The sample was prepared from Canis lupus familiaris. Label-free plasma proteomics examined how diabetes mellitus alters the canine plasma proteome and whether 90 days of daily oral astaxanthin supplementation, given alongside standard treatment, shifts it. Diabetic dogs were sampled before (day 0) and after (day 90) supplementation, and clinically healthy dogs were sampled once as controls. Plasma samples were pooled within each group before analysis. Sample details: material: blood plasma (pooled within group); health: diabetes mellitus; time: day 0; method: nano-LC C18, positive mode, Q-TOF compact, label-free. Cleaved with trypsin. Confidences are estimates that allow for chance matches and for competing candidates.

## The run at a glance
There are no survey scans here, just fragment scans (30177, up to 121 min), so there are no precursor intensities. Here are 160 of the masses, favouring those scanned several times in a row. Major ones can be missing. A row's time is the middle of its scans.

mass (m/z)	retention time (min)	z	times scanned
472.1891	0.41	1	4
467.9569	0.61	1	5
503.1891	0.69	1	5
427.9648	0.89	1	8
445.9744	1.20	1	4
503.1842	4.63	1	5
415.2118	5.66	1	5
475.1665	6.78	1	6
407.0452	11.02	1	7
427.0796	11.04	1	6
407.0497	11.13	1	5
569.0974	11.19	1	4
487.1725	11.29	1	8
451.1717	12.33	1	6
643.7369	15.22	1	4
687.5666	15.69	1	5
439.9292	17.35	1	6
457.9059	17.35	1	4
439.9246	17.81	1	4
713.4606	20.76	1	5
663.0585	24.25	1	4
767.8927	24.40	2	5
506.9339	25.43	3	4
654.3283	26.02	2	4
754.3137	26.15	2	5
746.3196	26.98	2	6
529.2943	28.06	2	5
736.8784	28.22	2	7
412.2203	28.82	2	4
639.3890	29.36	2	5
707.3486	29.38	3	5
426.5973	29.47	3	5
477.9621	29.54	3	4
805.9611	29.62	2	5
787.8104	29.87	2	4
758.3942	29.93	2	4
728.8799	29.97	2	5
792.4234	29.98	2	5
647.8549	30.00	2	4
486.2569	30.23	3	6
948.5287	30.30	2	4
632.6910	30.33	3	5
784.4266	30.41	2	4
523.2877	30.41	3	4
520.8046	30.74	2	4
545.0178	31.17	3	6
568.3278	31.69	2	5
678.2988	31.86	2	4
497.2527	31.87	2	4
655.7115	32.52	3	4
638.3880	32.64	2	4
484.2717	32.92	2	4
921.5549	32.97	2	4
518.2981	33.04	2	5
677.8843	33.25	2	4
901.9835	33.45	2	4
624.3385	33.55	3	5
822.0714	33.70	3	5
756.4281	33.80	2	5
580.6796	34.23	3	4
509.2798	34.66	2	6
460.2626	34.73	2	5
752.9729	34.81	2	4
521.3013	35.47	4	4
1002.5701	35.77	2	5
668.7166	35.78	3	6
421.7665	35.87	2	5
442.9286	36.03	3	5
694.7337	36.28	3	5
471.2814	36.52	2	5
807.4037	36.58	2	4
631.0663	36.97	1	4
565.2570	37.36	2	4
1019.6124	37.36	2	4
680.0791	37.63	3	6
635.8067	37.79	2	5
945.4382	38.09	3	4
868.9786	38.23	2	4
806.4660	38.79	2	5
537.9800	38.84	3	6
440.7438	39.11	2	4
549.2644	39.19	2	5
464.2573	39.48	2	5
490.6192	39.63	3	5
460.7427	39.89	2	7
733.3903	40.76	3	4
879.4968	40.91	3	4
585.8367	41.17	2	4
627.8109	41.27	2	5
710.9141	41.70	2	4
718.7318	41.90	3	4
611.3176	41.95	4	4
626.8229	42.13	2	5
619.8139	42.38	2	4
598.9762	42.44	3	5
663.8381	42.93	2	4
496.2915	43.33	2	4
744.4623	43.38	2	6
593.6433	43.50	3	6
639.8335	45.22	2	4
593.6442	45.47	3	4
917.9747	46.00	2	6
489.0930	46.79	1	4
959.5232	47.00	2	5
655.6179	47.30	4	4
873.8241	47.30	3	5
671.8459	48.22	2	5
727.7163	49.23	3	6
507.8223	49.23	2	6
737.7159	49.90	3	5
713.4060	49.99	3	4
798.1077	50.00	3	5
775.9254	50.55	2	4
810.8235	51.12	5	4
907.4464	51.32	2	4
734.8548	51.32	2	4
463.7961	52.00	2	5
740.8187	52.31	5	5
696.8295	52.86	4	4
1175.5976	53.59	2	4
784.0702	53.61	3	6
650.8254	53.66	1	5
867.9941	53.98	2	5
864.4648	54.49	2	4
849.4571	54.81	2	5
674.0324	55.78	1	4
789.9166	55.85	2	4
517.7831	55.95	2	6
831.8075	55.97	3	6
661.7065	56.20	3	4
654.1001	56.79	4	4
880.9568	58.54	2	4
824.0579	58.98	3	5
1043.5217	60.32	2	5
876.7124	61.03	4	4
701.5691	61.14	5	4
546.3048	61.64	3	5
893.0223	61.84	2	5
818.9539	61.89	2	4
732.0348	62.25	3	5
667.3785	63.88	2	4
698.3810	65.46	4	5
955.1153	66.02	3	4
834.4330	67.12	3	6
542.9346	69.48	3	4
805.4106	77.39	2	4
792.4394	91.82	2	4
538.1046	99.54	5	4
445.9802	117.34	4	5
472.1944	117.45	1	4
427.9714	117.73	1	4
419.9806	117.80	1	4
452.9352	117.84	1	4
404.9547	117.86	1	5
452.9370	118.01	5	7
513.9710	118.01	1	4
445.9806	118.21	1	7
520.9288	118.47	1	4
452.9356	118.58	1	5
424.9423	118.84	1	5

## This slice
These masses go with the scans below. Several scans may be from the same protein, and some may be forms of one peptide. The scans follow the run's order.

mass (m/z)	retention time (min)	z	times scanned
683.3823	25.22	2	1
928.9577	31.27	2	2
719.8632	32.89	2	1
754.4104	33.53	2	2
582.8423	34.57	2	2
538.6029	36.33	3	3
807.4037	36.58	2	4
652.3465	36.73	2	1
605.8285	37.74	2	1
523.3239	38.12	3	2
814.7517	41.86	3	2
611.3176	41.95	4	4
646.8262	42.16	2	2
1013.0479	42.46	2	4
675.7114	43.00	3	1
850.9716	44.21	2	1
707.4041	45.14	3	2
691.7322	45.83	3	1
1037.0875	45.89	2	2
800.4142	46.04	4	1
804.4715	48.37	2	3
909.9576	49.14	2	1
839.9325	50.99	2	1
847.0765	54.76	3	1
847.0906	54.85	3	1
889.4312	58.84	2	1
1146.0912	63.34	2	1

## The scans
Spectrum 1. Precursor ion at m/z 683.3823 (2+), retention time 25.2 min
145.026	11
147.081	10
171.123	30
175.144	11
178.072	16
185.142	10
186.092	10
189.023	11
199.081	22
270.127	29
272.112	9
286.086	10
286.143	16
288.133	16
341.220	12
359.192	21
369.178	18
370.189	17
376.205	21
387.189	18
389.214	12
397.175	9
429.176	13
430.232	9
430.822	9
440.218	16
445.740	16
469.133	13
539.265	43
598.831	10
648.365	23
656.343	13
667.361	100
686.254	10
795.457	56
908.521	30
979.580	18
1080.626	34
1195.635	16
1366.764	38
Assignment: AVDTALKKYNSR (near certain)
Marked peaks:
286.143  b3
359.192  a4
369.178  b4-H2O
376.205  y3
387.189  b4
440.218  b5-H2O
539.265  y4
667.361  y5
795.457  y6
979.580  y8
1080.626  y9
1195.635  y10

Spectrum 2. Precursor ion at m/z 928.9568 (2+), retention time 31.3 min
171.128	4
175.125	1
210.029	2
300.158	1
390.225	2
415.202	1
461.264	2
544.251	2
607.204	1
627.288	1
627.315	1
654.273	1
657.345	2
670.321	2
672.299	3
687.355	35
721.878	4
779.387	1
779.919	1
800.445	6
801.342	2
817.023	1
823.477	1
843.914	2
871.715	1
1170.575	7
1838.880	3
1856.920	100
Assignment: AVEDEGAEQKIPEATNR (near certain)
Marked peaks:
175.125  y1
300.158  b3
390.225  y3
415.202  b4
461.264  y4
544.251  b5
654.273  b7-H2O
657.345  y12++
670.321  y6-NH3
672.299  b7
687.355  y6
721.878  y13++
779.387  y14++
800.445  y7
801.342  b8
843.914  y15++
1170.575  b11
1856.920  p

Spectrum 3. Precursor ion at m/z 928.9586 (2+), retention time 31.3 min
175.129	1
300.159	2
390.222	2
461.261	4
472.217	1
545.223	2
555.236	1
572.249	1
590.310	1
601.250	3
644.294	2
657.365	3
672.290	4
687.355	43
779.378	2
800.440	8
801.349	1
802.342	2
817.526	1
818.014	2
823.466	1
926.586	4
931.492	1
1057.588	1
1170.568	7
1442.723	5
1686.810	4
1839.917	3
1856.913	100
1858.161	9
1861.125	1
Same precursor as scan 2 and at about the same time. Recurring here: that scan's b7, b8, b11, y3, y4, y6, y7 and y14++.
Assignment: AVEDEGAEQKIPEATNR (near certain)
Marked peaks:
300.159  b3
390.222  y3
461.261  y4
590.310  y5
601.250  b6
644.294  a7
657.365  y12++
672.290  b7
687.355  y6
779.378  y14++
800.440  y7
801.349  b8
1170.568  b11
1442.723  y13
1686.810  y15
1856.913  p

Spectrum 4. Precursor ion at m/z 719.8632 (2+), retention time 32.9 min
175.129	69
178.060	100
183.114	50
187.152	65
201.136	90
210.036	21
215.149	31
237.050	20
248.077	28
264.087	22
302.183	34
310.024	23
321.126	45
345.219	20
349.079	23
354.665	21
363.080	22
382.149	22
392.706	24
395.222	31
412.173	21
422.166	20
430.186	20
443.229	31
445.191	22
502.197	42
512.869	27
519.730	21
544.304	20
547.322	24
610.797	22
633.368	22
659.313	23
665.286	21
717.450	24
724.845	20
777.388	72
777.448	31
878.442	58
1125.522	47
Assignment: VTISC(+57.02)TGSSSNIGR (very likely)
Marked peaks:
183.114  b2-H2O
345.219  y3
519.730  y10++
610.797  y12-H2O++
777.388  y8
878.442  y9
1125.522  y11

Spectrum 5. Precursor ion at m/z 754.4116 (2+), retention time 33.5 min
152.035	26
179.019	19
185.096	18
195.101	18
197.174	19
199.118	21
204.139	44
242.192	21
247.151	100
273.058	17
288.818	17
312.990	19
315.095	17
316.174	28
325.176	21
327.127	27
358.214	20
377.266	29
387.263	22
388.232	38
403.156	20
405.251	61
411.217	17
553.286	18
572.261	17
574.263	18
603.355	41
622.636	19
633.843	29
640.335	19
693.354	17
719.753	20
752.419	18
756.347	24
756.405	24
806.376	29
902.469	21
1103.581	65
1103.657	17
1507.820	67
Assignment: KIYPTVNC(+57.02)QSLGK (very likely)
Marked peaks:
204.139  y2
242.192  b2
377.266  a3
388.232  b3-NH3
405.251  b3
572.261  internal PTVNC(+57.02)
603.355  b5
633.843  y11++
806.376  y7
1103.581  y10
1507.820  p

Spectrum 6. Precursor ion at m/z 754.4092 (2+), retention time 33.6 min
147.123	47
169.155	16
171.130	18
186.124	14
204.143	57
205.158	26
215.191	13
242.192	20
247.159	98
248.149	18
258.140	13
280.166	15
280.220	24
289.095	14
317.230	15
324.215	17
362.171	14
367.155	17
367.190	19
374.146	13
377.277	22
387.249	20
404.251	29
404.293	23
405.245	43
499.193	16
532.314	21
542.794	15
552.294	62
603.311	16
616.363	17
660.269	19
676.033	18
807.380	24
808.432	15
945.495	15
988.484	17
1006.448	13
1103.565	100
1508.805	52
Same precursor as scan 5 and at about the same time. The peaks in common include that scan's b2, b3, y2 and y10.
Assignment: KIYPTVNC(+57.02)QSLGK (very likely)
Marked peaks:
186.124  y2-H2O
204.143  y2
242.192  b2
317.230  y3
362.171  internal YPT
387.249  b3-H2O
404.251  y4
405.245  b3
532.314  y5
552.294  y10++
988.484  y9-H2O
1103.565  y10

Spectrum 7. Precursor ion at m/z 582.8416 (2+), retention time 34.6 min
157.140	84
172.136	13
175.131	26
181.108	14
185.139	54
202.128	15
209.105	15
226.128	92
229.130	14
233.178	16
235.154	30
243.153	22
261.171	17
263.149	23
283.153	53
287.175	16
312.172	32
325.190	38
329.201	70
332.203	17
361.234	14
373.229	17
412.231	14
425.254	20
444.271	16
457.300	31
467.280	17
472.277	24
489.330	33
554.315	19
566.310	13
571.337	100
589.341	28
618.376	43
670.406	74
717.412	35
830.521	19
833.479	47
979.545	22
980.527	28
Assignment: ALFYVNKPGR (near certain)
Marked peaks:
157.140  a2
312.172  y3-NH3
329.201  y3
332.203  b3
457.300  y4
467.280  b8++
554.315  y5-NH3
571.337  y5
670.406  y6
833.479  y7
980.527  y8

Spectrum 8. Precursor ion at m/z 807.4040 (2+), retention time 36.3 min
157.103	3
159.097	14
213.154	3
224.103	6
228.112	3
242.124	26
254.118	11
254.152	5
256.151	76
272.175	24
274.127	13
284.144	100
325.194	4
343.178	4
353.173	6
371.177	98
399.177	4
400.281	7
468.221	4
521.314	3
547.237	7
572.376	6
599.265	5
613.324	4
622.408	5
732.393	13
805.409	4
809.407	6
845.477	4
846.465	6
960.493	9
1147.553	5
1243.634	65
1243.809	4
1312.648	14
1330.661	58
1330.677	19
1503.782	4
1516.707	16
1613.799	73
Assignment: PWSPGEDIC(+57.02)TAKPR (near certain)
Marked peaks:
256.151  a2
272.175  y2
274.127  internal WS
284.144  b2
343.178  a3
371.177  b3
732.393  y6
845.477  y7
960.493  y8
1243.634  y11
1312.648  y12-H2O
1330.661  y12
1613.799  p

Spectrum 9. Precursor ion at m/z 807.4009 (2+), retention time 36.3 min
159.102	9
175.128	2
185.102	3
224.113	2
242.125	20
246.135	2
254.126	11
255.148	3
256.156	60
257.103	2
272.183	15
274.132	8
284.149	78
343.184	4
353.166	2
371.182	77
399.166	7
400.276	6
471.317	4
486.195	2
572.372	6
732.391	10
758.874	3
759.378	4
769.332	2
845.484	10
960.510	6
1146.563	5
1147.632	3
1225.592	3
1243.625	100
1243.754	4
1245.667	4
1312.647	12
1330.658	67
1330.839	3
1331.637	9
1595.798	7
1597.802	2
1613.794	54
Same precursor as scan 8 and at about the same time. Recurring here: scan 8's b2, b3, y2, y6, y7, y8, y11 and y12.
Assignment: PWSPGEDIC(+57.02)TAKPR (near certain)
Marked peaks:
175.128  y1
246.135  internal IC(+57.02)-CO
255.148  y2-NH3
256.156  a2
272.183  y2
274.132  internal IC(+57.02)
284.149  b2
343.184  a3
353.166  b3-H2O
371.182  b3
399.166  internal PGED
400.276  y3
471.317  y4
572.372  y5
732.391  y6
758.874  y13++
759.378  y13++ M+1
769.332  b7
845.484  y7
960.510  y8
1146.563  y10
1225.592  y11-H2O
1243.625  y11
1312.647  y12-H2O
1330.658  y12
1613.794  p

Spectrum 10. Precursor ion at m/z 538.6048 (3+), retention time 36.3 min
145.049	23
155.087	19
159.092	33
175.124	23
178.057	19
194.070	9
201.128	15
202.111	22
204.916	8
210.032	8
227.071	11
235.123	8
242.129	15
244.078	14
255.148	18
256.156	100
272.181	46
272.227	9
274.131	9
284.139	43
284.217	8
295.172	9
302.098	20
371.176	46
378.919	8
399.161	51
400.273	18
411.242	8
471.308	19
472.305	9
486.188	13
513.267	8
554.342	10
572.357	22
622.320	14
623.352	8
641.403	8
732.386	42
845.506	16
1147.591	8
Same neutral mass as scan 8, at another charge and at about the same time. The peaks in common include scan 8's b2, b3, y2 and y6.
Assignment: PWSPGEDIC(+57.02)TAKPR (near certain)
Marked peaks:
155.087  internal PG
159.092  W immonium
175.124  y1
255.148  y2-NH3
256.156  a2
272.181  y2
284.139  b2
302.098  internal GED
371.176  b3
399.161  internal PGED
400.273  y3
471.308  y4
472.305  y4 M+1
554.342  y5-H2O
572.357  y5
622.320  y11++
732.386  y6

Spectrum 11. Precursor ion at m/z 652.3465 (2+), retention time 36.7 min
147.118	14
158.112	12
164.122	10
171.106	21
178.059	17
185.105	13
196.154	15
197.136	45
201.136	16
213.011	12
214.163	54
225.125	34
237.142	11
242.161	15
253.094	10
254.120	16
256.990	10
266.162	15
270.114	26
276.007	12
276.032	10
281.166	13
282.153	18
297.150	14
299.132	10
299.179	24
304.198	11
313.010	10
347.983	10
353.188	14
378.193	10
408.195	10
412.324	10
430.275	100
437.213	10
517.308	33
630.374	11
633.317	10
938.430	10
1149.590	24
Assignment: QLGC(+57.02)GASLSPSVK (very likely)
Marked peaks:
147.118  y1
214.163  a2
225.125  b2-NH3
242.161  b2
281.166  b3-H2O
282.153  b3-NH3
299.179  b3
430.275  y4
517.308  y5

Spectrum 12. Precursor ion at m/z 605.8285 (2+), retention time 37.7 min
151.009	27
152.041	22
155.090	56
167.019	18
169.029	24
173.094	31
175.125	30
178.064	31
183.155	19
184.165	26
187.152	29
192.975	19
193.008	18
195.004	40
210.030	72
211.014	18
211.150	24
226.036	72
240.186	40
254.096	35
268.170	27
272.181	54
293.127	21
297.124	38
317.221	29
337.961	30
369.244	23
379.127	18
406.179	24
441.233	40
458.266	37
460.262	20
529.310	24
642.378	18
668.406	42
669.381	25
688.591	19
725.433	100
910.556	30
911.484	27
Assignment: ATQGQGPIWPR (very likely)
Marked peaks:
155.090  b2-H2O
175.125  y1
268.170  internal GPI
272.181  y2
441.233  y3-NH3
458.266  y3
668.406  y5
725.433  y6

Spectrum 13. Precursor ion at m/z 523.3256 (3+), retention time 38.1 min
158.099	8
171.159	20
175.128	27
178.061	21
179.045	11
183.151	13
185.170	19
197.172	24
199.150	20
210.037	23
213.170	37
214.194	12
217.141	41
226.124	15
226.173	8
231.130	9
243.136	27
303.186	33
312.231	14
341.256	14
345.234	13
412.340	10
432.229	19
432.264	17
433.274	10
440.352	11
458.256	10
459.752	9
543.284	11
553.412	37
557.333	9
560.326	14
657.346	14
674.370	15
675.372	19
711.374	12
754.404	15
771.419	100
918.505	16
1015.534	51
Assignment: KLVVLPFPNKEQR (near certain)
Marked peaks:
158.099  y1-NH3
175.128  y1
199.150  internal VV
214.194  a2
303.186  y2
312.231  internal LVV
341.256  b3
432.229  y3
459.752  y7++
543.284  y4-NH3
553.412  b5
560.326  y4
657.346  y5-NH3
674.370  y5
754.404  y6-NH3
771.419  y6
918.505  y7
1015.534  y8

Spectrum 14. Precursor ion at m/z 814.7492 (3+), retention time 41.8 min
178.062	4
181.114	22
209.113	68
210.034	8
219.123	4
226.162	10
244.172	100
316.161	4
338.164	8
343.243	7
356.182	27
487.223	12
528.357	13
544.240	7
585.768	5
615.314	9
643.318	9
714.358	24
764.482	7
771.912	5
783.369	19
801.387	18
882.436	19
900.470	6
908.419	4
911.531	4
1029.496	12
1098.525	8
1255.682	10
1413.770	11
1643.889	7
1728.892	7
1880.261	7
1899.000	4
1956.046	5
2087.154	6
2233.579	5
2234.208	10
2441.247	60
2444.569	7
Assignment: HAFMGVASVESASGEAFHVGKVPK (near certain)
Marked peaks:
181.114  a2
209.113  b2
226.162  y2-H2O
244.172  y2
316.161  internal SVE
338.164  b3-H2O
343.243  y3
356.182  b3
487.223  b4
528.357  y5
544.240  b5
615.314  a6
643.318  b6
714.358  b7
764.482  y7
771.912  y15++
783.369  b8-H2O
801.387  b8
882.436  b9-H2O
900.470  b9
908.419  b18++
911.531  y8
1029.496  b10
1098.525  b11-H2O
1255.682  y12
1413.770  y14
1728.892  y17
1899.000  y19
1956.046  y20
2087.154  y21
2234.208  y22

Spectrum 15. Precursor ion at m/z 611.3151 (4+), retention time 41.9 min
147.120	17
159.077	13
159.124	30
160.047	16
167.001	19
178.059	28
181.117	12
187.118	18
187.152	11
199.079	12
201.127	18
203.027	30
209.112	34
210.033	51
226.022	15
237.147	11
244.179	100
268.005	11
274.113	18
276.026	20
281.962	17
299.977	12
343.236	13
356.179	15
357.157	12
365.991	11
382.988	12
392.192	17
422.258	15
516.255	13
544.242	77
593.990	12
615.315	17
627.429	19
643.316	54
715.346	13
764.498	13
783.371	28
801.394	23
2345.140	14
Same neutral mass as scan 14, at another charge and at about the same time. Recurring here: scan 14's b2, b3, b5, b6, b8, y2, y3 and y7.
Assignment: HAFMGVASVESASGEAFHVGKVPK (very likely)
Marked peaks:
147.120  y1
181.117  a2
209.112  b2
244.179  y2
274.113  internal SGE
343.236  y3
356.179  b3
392.192  b8-H2O++
422.258  internal HVGK
516.255  a5
544.242  b5
615.315  a6
627.429  y6
643.316  b6
764.498  y7
783.371  b8-H2O
801.394  b8

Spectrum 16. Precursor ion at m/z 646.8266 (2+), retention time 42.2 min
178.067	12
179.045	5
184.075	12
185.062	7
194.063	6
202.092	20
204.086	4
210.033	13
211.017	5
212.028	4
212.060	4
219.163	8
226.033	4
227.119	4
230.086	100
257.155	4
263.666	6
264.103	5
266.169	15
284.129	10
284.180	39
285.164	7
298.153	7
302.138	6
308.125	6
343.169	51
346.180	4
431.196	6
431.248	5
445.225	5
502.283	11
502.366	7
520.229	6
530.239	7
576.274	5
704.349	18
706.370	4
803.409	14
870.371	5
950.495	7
Assignment: NDLFVSDAFHK (near certain)
Marked peaks:
202.092  a2
230.086  b2
266.169  y2-H2O
284.129  internal VSD-H2O
284.180  y2
302.138  internal VSD
343.169  b3
431.248  y3
502.283  y4
704.349  y6
803.409  y7
950.495  y8

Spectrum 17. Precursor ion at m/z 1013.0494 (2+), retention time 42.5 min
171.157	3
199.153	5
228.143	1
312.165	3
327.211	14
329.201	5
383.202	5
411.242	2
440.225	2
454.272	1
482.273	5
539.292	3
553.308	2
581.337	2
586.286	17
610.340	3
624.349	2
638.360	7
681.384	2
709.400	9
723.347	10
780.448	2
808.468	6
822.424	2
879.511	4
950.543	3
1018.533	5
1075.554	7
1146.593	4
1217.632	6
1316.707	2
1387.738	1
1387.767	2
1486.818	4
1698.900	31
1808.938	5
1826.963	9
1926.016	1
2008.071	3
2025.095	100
Assignment: VVQPDVAVAAGPVVHPC(+57.02)PGR (near certain)
Marked peaks:
312.165  y3-NH3
327.211  b3
329.201  y3
383.202  internal PDVA
440.225  internal VQPD
482.273  internal PDVAV
539.292  b5
553.308  internal PDVAVA
586.286  y5
638.360  b6
709.400  b7
723.347  y6
808.468  b8
822.424  y7
879.511  b9
950.543  b10
1018.533  y9
1075.554  y10
1146.593  y11
1217.632  y12
1316.707  y13
1387.738  y14
1486.818  y15
1698.900  y17
1808.938  y18-H2O
1826.963  y18
1926.016  y19
2025.095  p

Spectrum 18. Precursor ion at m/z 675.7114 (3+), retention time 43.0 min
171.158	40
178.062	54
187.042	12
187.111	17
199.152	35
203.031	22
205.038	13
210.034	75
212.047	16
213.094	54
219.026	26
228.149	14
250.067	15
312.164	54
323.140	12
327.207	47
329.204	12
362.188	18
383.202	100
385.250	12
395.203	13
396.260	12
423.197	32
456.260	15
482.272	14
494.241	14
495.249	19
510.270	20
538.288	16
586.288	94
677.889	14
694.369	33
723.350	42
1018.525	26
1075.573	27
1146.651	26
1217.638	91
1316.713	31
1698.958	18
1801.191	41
The same neutral mass as scan 17, at another charge. The peaks in common include that scan's b3, y3, y5, y6, y9, y10, y12 and y13.
Assignment: VVQPDVAVAAGPVVHPC(+57.02)PGR (very likely)
Marked peaks:
171.158  a2
199.152  b2
312.164  y3-NH3
327.207  b3
329.204  y3
362.188  y6++
383.202  internal PDVA
482.272  internal PDVAV
538.288  y10++
586.288  y5
694.369  y14++
723.350  y6
1018.525  y9
1075.573  y10
1217.638  y12
1316.713  y13

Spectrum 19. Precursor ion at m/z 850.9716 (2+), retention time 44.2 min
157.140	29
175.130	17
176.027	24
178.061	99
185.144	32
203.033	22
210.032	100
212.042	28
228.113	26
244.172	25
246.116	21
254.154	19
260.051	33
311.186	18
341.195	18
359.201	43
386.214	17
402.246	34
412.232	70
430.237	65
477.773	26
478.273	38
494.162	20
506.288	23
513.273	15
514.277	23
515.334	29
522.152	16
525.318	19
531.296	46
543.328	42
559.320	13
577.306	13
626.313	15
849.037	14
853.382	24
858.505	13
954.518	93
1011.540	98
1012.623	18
Assignment: ALSGTLFGPPTQQQQK (very likely)
Marked peaks:
244.172  a3
246.116  internal SGT
254.154  b3-H2O
359.201  internal LSGT
386.214  y3-NH3
402.246  a5
430.237  b5
515.334  a6
525.318  b6-H2O
531.296  y4
543.328  b6
954.518  y8
1011.540  y9

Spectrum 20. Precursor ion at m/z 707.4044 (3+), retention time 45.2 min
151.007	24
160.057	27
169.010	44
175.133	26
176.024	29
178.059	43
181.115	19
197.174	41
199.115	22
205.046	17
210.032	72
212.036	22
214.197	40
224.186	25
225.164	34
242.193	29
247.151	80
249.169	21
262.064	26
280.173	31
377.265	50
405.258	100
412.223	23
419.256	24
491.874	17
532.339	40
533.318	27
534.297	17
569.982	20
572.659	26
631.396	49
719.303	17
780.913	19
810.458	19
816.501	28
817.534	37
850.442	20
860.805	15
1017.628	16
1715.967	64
Against scan 5, the neutral mass is about 612.38 Da heavier. The peaks in common include that scan's b2 and b3. Shifted by that mass: scan 5's y10 to 1715.967 (y15 here).
Assignment: KIYPTVNC(+57.02)QSLGKVILMR (very likely)
Marked peaks:
214.197  a2
224.186  b2-H2O
225.164  b2-NH3
242.193  b2
377.265  a3
405.258  b3
412.223  internal PTVN
419.256  y3
532.339  y4
572.659  y15+++
631.396  y5
816.501  b7
1715.967  y15

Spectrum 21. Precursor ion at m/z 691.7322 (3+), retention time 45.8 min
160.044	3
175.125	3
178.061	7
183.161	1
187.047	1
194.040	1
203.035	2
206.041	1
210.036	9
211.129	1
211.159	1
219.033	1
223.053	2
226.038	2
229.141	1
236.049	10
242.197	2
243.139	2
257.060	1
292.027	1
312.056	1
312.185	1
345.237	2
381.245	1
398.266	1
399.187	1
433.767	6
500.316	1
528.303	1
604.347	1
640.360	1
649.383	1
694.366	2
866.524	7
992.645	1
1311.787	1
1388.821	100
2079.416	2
Assignment: KIPVDSPELEVPLTHSIAK (toss-up)
Marked peaks:
312.185  b6-NH3++
433.767  y8++
604.347  b11++
640.360  b6
866.524  y8

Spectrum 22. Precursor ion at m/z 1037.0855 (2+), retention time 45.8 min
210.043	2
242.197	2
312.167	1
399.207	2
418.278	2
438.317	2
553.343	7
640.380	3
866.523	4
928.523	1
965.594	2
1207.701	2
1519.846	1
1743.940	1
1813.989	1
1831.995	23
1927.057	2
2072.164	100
Assignment: KIPVDSPELEVPLTHSIAK (very likely)
Marked peaks:
242.197  b2
418.278  y4
438.317  b4
553.343  b5
640.380  b6
866.523  y8
928.523  b17++
965.594  y9
1207.701  b11
1813.989  y17-H2O
1831.995  y17
1927.057  b18

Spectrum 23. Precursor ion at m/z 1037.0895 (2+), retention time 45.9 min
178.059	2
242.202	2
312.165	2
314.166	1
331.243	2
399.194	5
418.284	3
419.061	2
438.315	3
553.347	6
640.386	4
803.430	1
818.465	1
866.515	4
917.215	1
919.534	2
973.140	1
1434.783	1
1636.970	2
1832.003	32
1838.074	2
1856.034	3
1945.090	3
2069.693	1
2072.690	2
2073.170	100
Same precursor as scan 22 and at about the same time. Shared peaks include scan 22's b4, b5, b6, y4, y8 and y17.
Assignment: KIPVDSPELEVPLTHSIAK (very likely)
Marked peaks:
312.165  internal PVD
331.243  y3
399.194  internal PVDS
418.284  y4
438.315  b4
553.347  b5
640.386  b6
818.465  y15++
866.515  y8
919.534  b17-H2O++
1832.003  y17
1838.074  b17-H2O
1856.034  b17
1945.090  y18
2073.170  p

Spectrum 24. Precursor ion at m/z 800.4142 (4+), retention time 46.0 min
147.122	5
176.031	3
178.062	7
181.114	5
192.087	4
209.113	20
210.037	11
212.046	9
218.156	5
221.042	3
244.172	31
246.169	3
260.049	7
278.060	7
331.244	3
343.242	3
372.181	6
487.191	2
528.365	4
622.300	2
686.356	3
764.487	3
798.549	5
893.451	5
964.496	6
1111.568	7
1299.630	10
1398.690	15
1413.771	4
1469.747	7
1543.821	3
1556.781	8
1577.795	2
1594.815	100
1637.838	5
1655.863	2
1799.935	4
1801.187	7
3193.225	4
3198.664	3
Assignment: AHYDLRHAFMGVASVESASGEAFHVGKVPK at M+1 (near certain)
Marked peaks:
147.122  y1
181.114  a2
209.113  b2
244.172  y2
343.242  y3
372.181  b3
487.191  b4
528.365  y5
764.487  y7
893.451  b7
964.496  b8
1111.568  b9
1299.630  b11
1398.690  b12
1413.771  y14
1469.747  b13
1556.781  b14
1637.838  b15-H2O
1655.863  b15
1799.935  y18

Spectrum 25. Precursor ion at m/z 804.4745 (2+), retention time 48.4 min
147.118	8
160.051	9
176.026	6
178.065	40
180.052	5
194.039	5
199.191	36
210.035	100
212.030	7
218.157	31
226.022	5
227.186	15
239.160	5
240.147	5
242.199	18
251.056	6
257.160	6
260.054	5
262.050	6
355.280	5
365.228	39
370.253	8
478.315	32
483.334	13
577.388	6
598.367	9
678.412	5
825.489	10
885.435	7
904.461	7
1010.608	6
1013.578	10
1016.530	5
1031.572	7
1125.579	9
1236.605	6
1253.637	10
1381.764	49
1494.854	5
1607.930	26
Assignment: LLKQDGQFTVLFAK (near certain)
Marked peaks:
147.118  y1
199.191  a2
218.157  y2
227.186  b2
355.280  b3
365.228  y3
370.253  internal LKQ
478.315  y4
483.334  b4
577.388  y5
598.367  b5
678.412  y6
825.489  y7
1010.608  y9
1013.578  b9-H2O
1031.572  b9
1125.579  y10
1236.605  y11-NH3
1253.637  y11
1381.764  y12
1494.854  y13
1607.930  p

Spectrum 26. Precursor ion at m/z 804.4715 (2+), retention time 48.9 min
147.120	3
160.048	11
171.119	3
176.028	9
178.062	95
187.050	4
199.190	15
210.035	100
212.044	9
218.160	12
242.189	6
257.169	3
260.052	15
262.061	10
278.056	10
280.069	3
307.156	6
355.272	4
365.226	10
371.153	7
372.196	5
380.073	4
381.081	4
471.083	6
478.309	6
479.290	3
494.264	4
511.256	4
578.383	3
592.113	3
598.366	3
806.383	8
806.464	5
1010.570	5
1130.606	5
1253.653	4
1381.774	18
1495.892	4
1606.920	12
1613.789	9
The same precursor as scan 25. The peaks in common include that scan's b3, b5, y2, y3, y4, y11 and y12.
Assignment: LLKQDGQFTVLFAK (very likely)
Marked peaks:
199.190  a2
218.160  y2
355.272  b3
365.226  y3
478.309  y4
598.366  b5
1010.570  y9
1130.606  b10
1253.653  y11
1381.774  y12

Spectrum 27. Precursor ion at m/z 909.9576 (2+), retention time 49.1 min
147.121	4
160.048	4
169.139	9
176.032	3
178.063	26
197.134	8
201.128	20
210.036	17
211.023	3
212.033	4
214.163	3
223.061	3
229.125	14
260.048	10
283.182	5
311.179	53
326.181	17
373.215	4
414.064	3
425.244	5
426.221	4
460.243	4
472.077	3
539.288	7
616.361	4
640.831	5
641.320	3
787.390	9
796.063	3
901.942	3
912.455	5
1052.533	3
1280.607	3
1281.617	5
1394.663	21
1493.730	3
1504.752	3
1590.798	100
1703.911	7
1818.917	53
Assignment: DIPVNPMC(+57.02)IYRSPEK (near certain)
Marked peaks:
147.121  y1
169.139  internal PV-CO
197.134  internal PV
201.128  a2
229.125  b2
311.179  internal PVN
326.181  b3
373.215  y3
425.244  b4
460.243  y4
539.288  b5
616.361  y5
640.831  y10++
787.390  y13-NH3++
1052.533  y8
1280.607  y10
1394.663  y11
1493.730  y12
1590.798  y13
1703.911  y14
1818.917  p

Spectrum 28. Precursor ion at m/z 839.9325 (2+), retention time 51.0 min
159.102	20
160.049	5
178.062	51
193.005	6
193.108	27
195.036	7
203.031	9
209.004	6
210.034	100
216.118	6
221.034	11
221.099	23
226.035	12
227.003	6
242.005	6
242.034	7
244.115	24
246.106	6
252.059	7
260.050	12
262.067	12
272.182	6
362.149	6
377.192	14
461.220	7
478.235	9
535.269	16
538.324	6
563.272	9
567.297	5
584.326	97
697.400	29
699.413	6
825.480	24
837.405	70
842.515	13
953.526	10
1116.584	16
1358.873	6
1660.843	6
Assignment: GYVGWYQQLPGTGPR (near certain)
Marked peaks:
193.108  a2
221.099  b2
272.182  y2
377.192  b4
535.269  a5
563.272  b5
567.297  y6-NH3
584.326  y6
697.400  y7
825.480  y8
837.405  b7-NH3
953.526  y9
1116.584  y10

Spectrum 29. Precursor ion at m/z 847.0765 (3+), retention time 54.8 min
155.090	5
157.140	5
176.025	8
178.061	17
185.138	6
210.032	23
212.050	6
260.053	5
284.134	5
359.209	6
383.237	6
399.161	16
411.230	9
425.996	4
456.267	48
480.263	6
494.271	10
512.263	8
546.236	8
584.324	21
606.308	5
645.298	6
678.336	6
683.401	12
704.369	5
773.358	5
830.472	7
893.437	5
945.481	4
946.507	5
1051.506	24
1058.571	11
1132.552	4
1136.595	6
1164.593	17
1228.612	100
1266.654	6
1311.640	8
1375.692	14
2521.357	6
Assignment: IASFSQKC(+57.02)ELFPGEDFVQPPSR (very likely)
Marked peaks:
157.140  a2
284.134  internal PGE
359.209  y3
399.161  internal PGED
456.267  y4
546.236  internal QKC(+57.02)E
584.324  y5
606.308  y11-NH3++
645.298  internal PGEDFV
683.401  y6
830.472  y7
945.481  y8
1051.506  b9
1136.595  a10
1164.593  b10
1228.612  y11
1311.640  b11
1375.692  y12

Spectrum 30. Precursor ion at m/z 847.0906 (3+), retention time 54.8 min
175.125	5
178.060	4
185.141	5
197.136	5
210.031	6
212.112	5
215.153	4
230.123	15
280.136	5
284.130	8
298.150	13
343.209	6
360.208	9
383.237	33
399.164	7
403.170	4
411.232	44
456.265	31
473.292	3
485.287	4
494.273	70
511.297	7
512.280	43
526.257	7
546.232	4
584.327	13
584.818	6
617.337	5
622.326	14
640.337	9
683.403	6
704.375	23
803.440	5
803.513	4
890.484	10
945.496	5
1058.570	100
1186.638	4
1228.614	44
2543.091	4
The same precursor as scan 29 and at about the same time. The peaks in common include scan 29's y4, y5, y6, y8 and y11.
Assignment: IASFSQKC(+57.02)ELFPGEDFVQPPSR (very likely)
Marked peaks:
456.265  y4
526.257  b9++
584.327  y5
683.403  y6
945.496  y8
1228.614  y11

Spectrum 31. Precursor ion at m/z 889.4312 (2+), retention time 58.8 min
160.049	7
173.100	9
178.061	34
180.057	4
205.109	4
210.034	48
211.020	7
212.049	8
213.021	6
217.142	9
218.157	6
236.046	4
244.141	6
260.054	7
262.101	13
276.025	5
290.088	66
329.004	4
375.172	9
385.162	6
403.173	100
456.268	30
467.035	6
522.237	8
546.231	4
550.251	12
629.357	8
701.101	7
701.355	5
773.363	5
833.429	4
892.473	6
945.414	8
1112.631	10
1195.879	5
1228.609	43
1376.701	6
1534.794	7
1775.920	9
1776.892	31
Assignment: C(+57.02)ELFPGEDFVQPPSR (very likely)
Marked peaks:
244.141  y2-H2O
290.088  b2
375.172  a3
385.162  b3-H2O
403.173  b3
456.268  y4
546.231  internal PGEDF
550.251  b4
1228.609  y11

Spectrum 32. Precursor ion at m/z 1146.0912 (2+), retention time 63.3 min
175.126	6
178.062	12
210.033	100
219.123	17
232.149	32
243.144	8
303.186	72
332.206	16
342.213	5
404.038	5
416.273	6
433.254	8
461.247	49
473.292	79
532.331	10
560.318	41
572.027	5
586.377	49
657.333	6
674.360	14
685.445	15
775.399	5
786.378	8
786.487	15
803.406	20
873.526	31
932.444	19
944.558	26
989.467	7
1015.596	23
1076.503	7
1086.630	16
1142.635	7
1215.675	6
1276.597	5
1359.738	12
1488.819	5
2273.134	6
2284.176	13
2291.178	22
Assignment: AFLEVNEEGSEAAASTVIGIAGR (near certain)
Marked peaks:
175.126  y1
219.123  b2
232.149  y2
303.186  y3
332.206  b3
342.213  internal LEV
416.273  y4
433.254  a4
461.247  b4
473.292  y5
560.318  b5
586.377  y6
657.333  b6-NH3
674.360  b6
685.445  y7
775.399  a7
786.378  b7-NH3
786.487  y8
803.406  b7
873.526  y9
932.444  b8
944.558  y10
989.467  b9
1015.596  y11
1076.503  b10
1086.630  y12
1215.675  y13
1276.597  b12
1359.738  y15
1488.819  y16
2291.178  p

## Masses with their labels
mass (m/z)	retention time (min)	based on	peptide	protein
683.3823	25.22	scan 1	AVDTALKKYNSR	Thiol proteinase inhibitor (A0A8C0Z0E7)
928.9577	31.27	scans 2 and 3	AVEDEGAEQKIPEATNR	Antithrombin-III (A0A8C0M2D1)
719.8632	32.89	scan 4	VTISC(+57.02)TGSSSNIGR	Ig-like domain-containing protein (A0A8I3Q448)
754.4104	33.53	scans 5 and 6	KIYPTVNC(+57.02)QSLGK	Thiol proteinase inhibitor (A0A8C0Z0E7)
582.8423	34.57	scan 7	ALFYVNKPGR	FETUB
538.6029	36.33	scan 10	PWSPGEDIC(+57.02)TAKPR	Antithrombin-III (A0A8C0M2D1)
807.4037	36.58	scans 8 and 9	PWSPGEDIC(+57.02)TAKPR	Antithrombin-III (A0A8C0M2D1)
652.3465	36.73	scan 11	QLGC(+57.02)GASLSPSVK	CD5L
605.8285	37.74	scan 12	ATQGQGPIWPR	CD5L
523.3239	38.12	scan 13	KLVVLPFPNKEQR	FETUB
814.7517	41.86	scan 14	HAFMGVASVESASGEAFHVGKVPK	AHSG
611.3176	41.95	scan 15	HAFMGVASVESASGEAFHVGKVPK	AHSG
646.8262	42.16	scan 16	NDLFVSDAFHK	Antithrombin-III (A0A8C0M2D1)
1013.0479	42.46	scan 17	VVQPDVAVAAGPVVHPC(+57.02)PGR	AHSG
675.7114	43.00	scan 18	VVQPDVAVAAGPVVHPC(+57.02)PGR	AHSG
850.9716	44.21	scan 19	ALSGTLFGPPTQQQQK	CD5L
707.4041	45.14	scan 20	KIYPTVNC(+57.02)QSLGKVILMR	Thiol proteinase inhibitor (A0A8C0Z0E7)
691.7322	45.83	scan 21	KIPVDSPELEVPLTHSIAK (uncertain)	Thiol proteinase inhibitor (A0A8C0Z0E7), if the peptide is right
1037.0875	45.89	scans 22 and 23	KIPVDSPELEVPLTHSIAK	Thiol proteinase inhibitor (A0A8C0Z0E7)
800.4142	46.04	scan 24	AHYDLRHAFMGVASVESASGEAFHVGKVPK at M+1	AHSG
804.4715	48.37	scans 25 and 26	LLKQDGQFTVLFAK	AHSG
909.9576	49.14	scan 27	DIPVNPMC(+57.02)IYRSPEK	Antithrombin-III (A0A8C0M2D1)
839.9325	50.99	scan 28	GYVGWYQQLPGTGPR	Ig-like domain-containing protein (A0A8I3Q448)
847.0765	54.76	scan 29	IASFSQKC(+57.02)ELFPGEDFVQPPSR	Thiol proteinase inhibitor (A0A8C0Z0E7)
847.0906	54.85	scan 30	IASFSQKC(+57.02)ELFPGEDFVQPPSR	Thiol proteinase inhibitor (A0A8C0Z0E7)
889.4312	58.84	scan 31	C(+57.02)ELFPGEDFVQPPSR	Thiol proteinase inhibitor (A0A8C0Z0E7)
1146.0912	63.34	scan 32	AFLEVNEEGSEAAASTVIGIAGR	Antithrombin-III (A0A8C0M2D1)

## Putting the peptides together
- Scans 1, 5, 6, 20, 22, 23, 29, 30 and 31: 6 peptides of Thiol proteinase inhibitor (A0A8C0Z0E7). These scans cover residues 36-47, 205-226, 234-252 and 327-344 of its 393 residues. Scan 21 may belong here too.
- Scans 2, 3, 8, 9, 10, 16, 27 and 32: 5 peptides of Antithrombin-III (A0A8C0M2D1). These scans cover residues 1189-1217, 1219-1235 and 1549-1582 of its 1621 residues.
- Scans 4 and 28: 2 peptides of Ig-like domain-containing protein (A0A8I3Q448). These scans cover residues 37-65 of its 156 residues.
- Scans 7 and 13: 2 peptides of Fetuin B (FETUB, A0A8C0NZ33). These scans cover residues 118-127 and 355-367 of its 385 residues.
- Scans 11, 12 and 19: 3 peptides of Apoptosis inhibitor of macrophage (CD5L, W8VYQ1). These scans cover residues 73-88, 186-196 and 276-288 of its 340 residues.
- Scans 14, 15, 17, 18, 24, 25 and 26: 4 peptides of Alpha-2-HS-glycoprotein (AHSG, A0A8C0P2U0). These scans cover residues 118-131 and 310-359 of its 365 residues.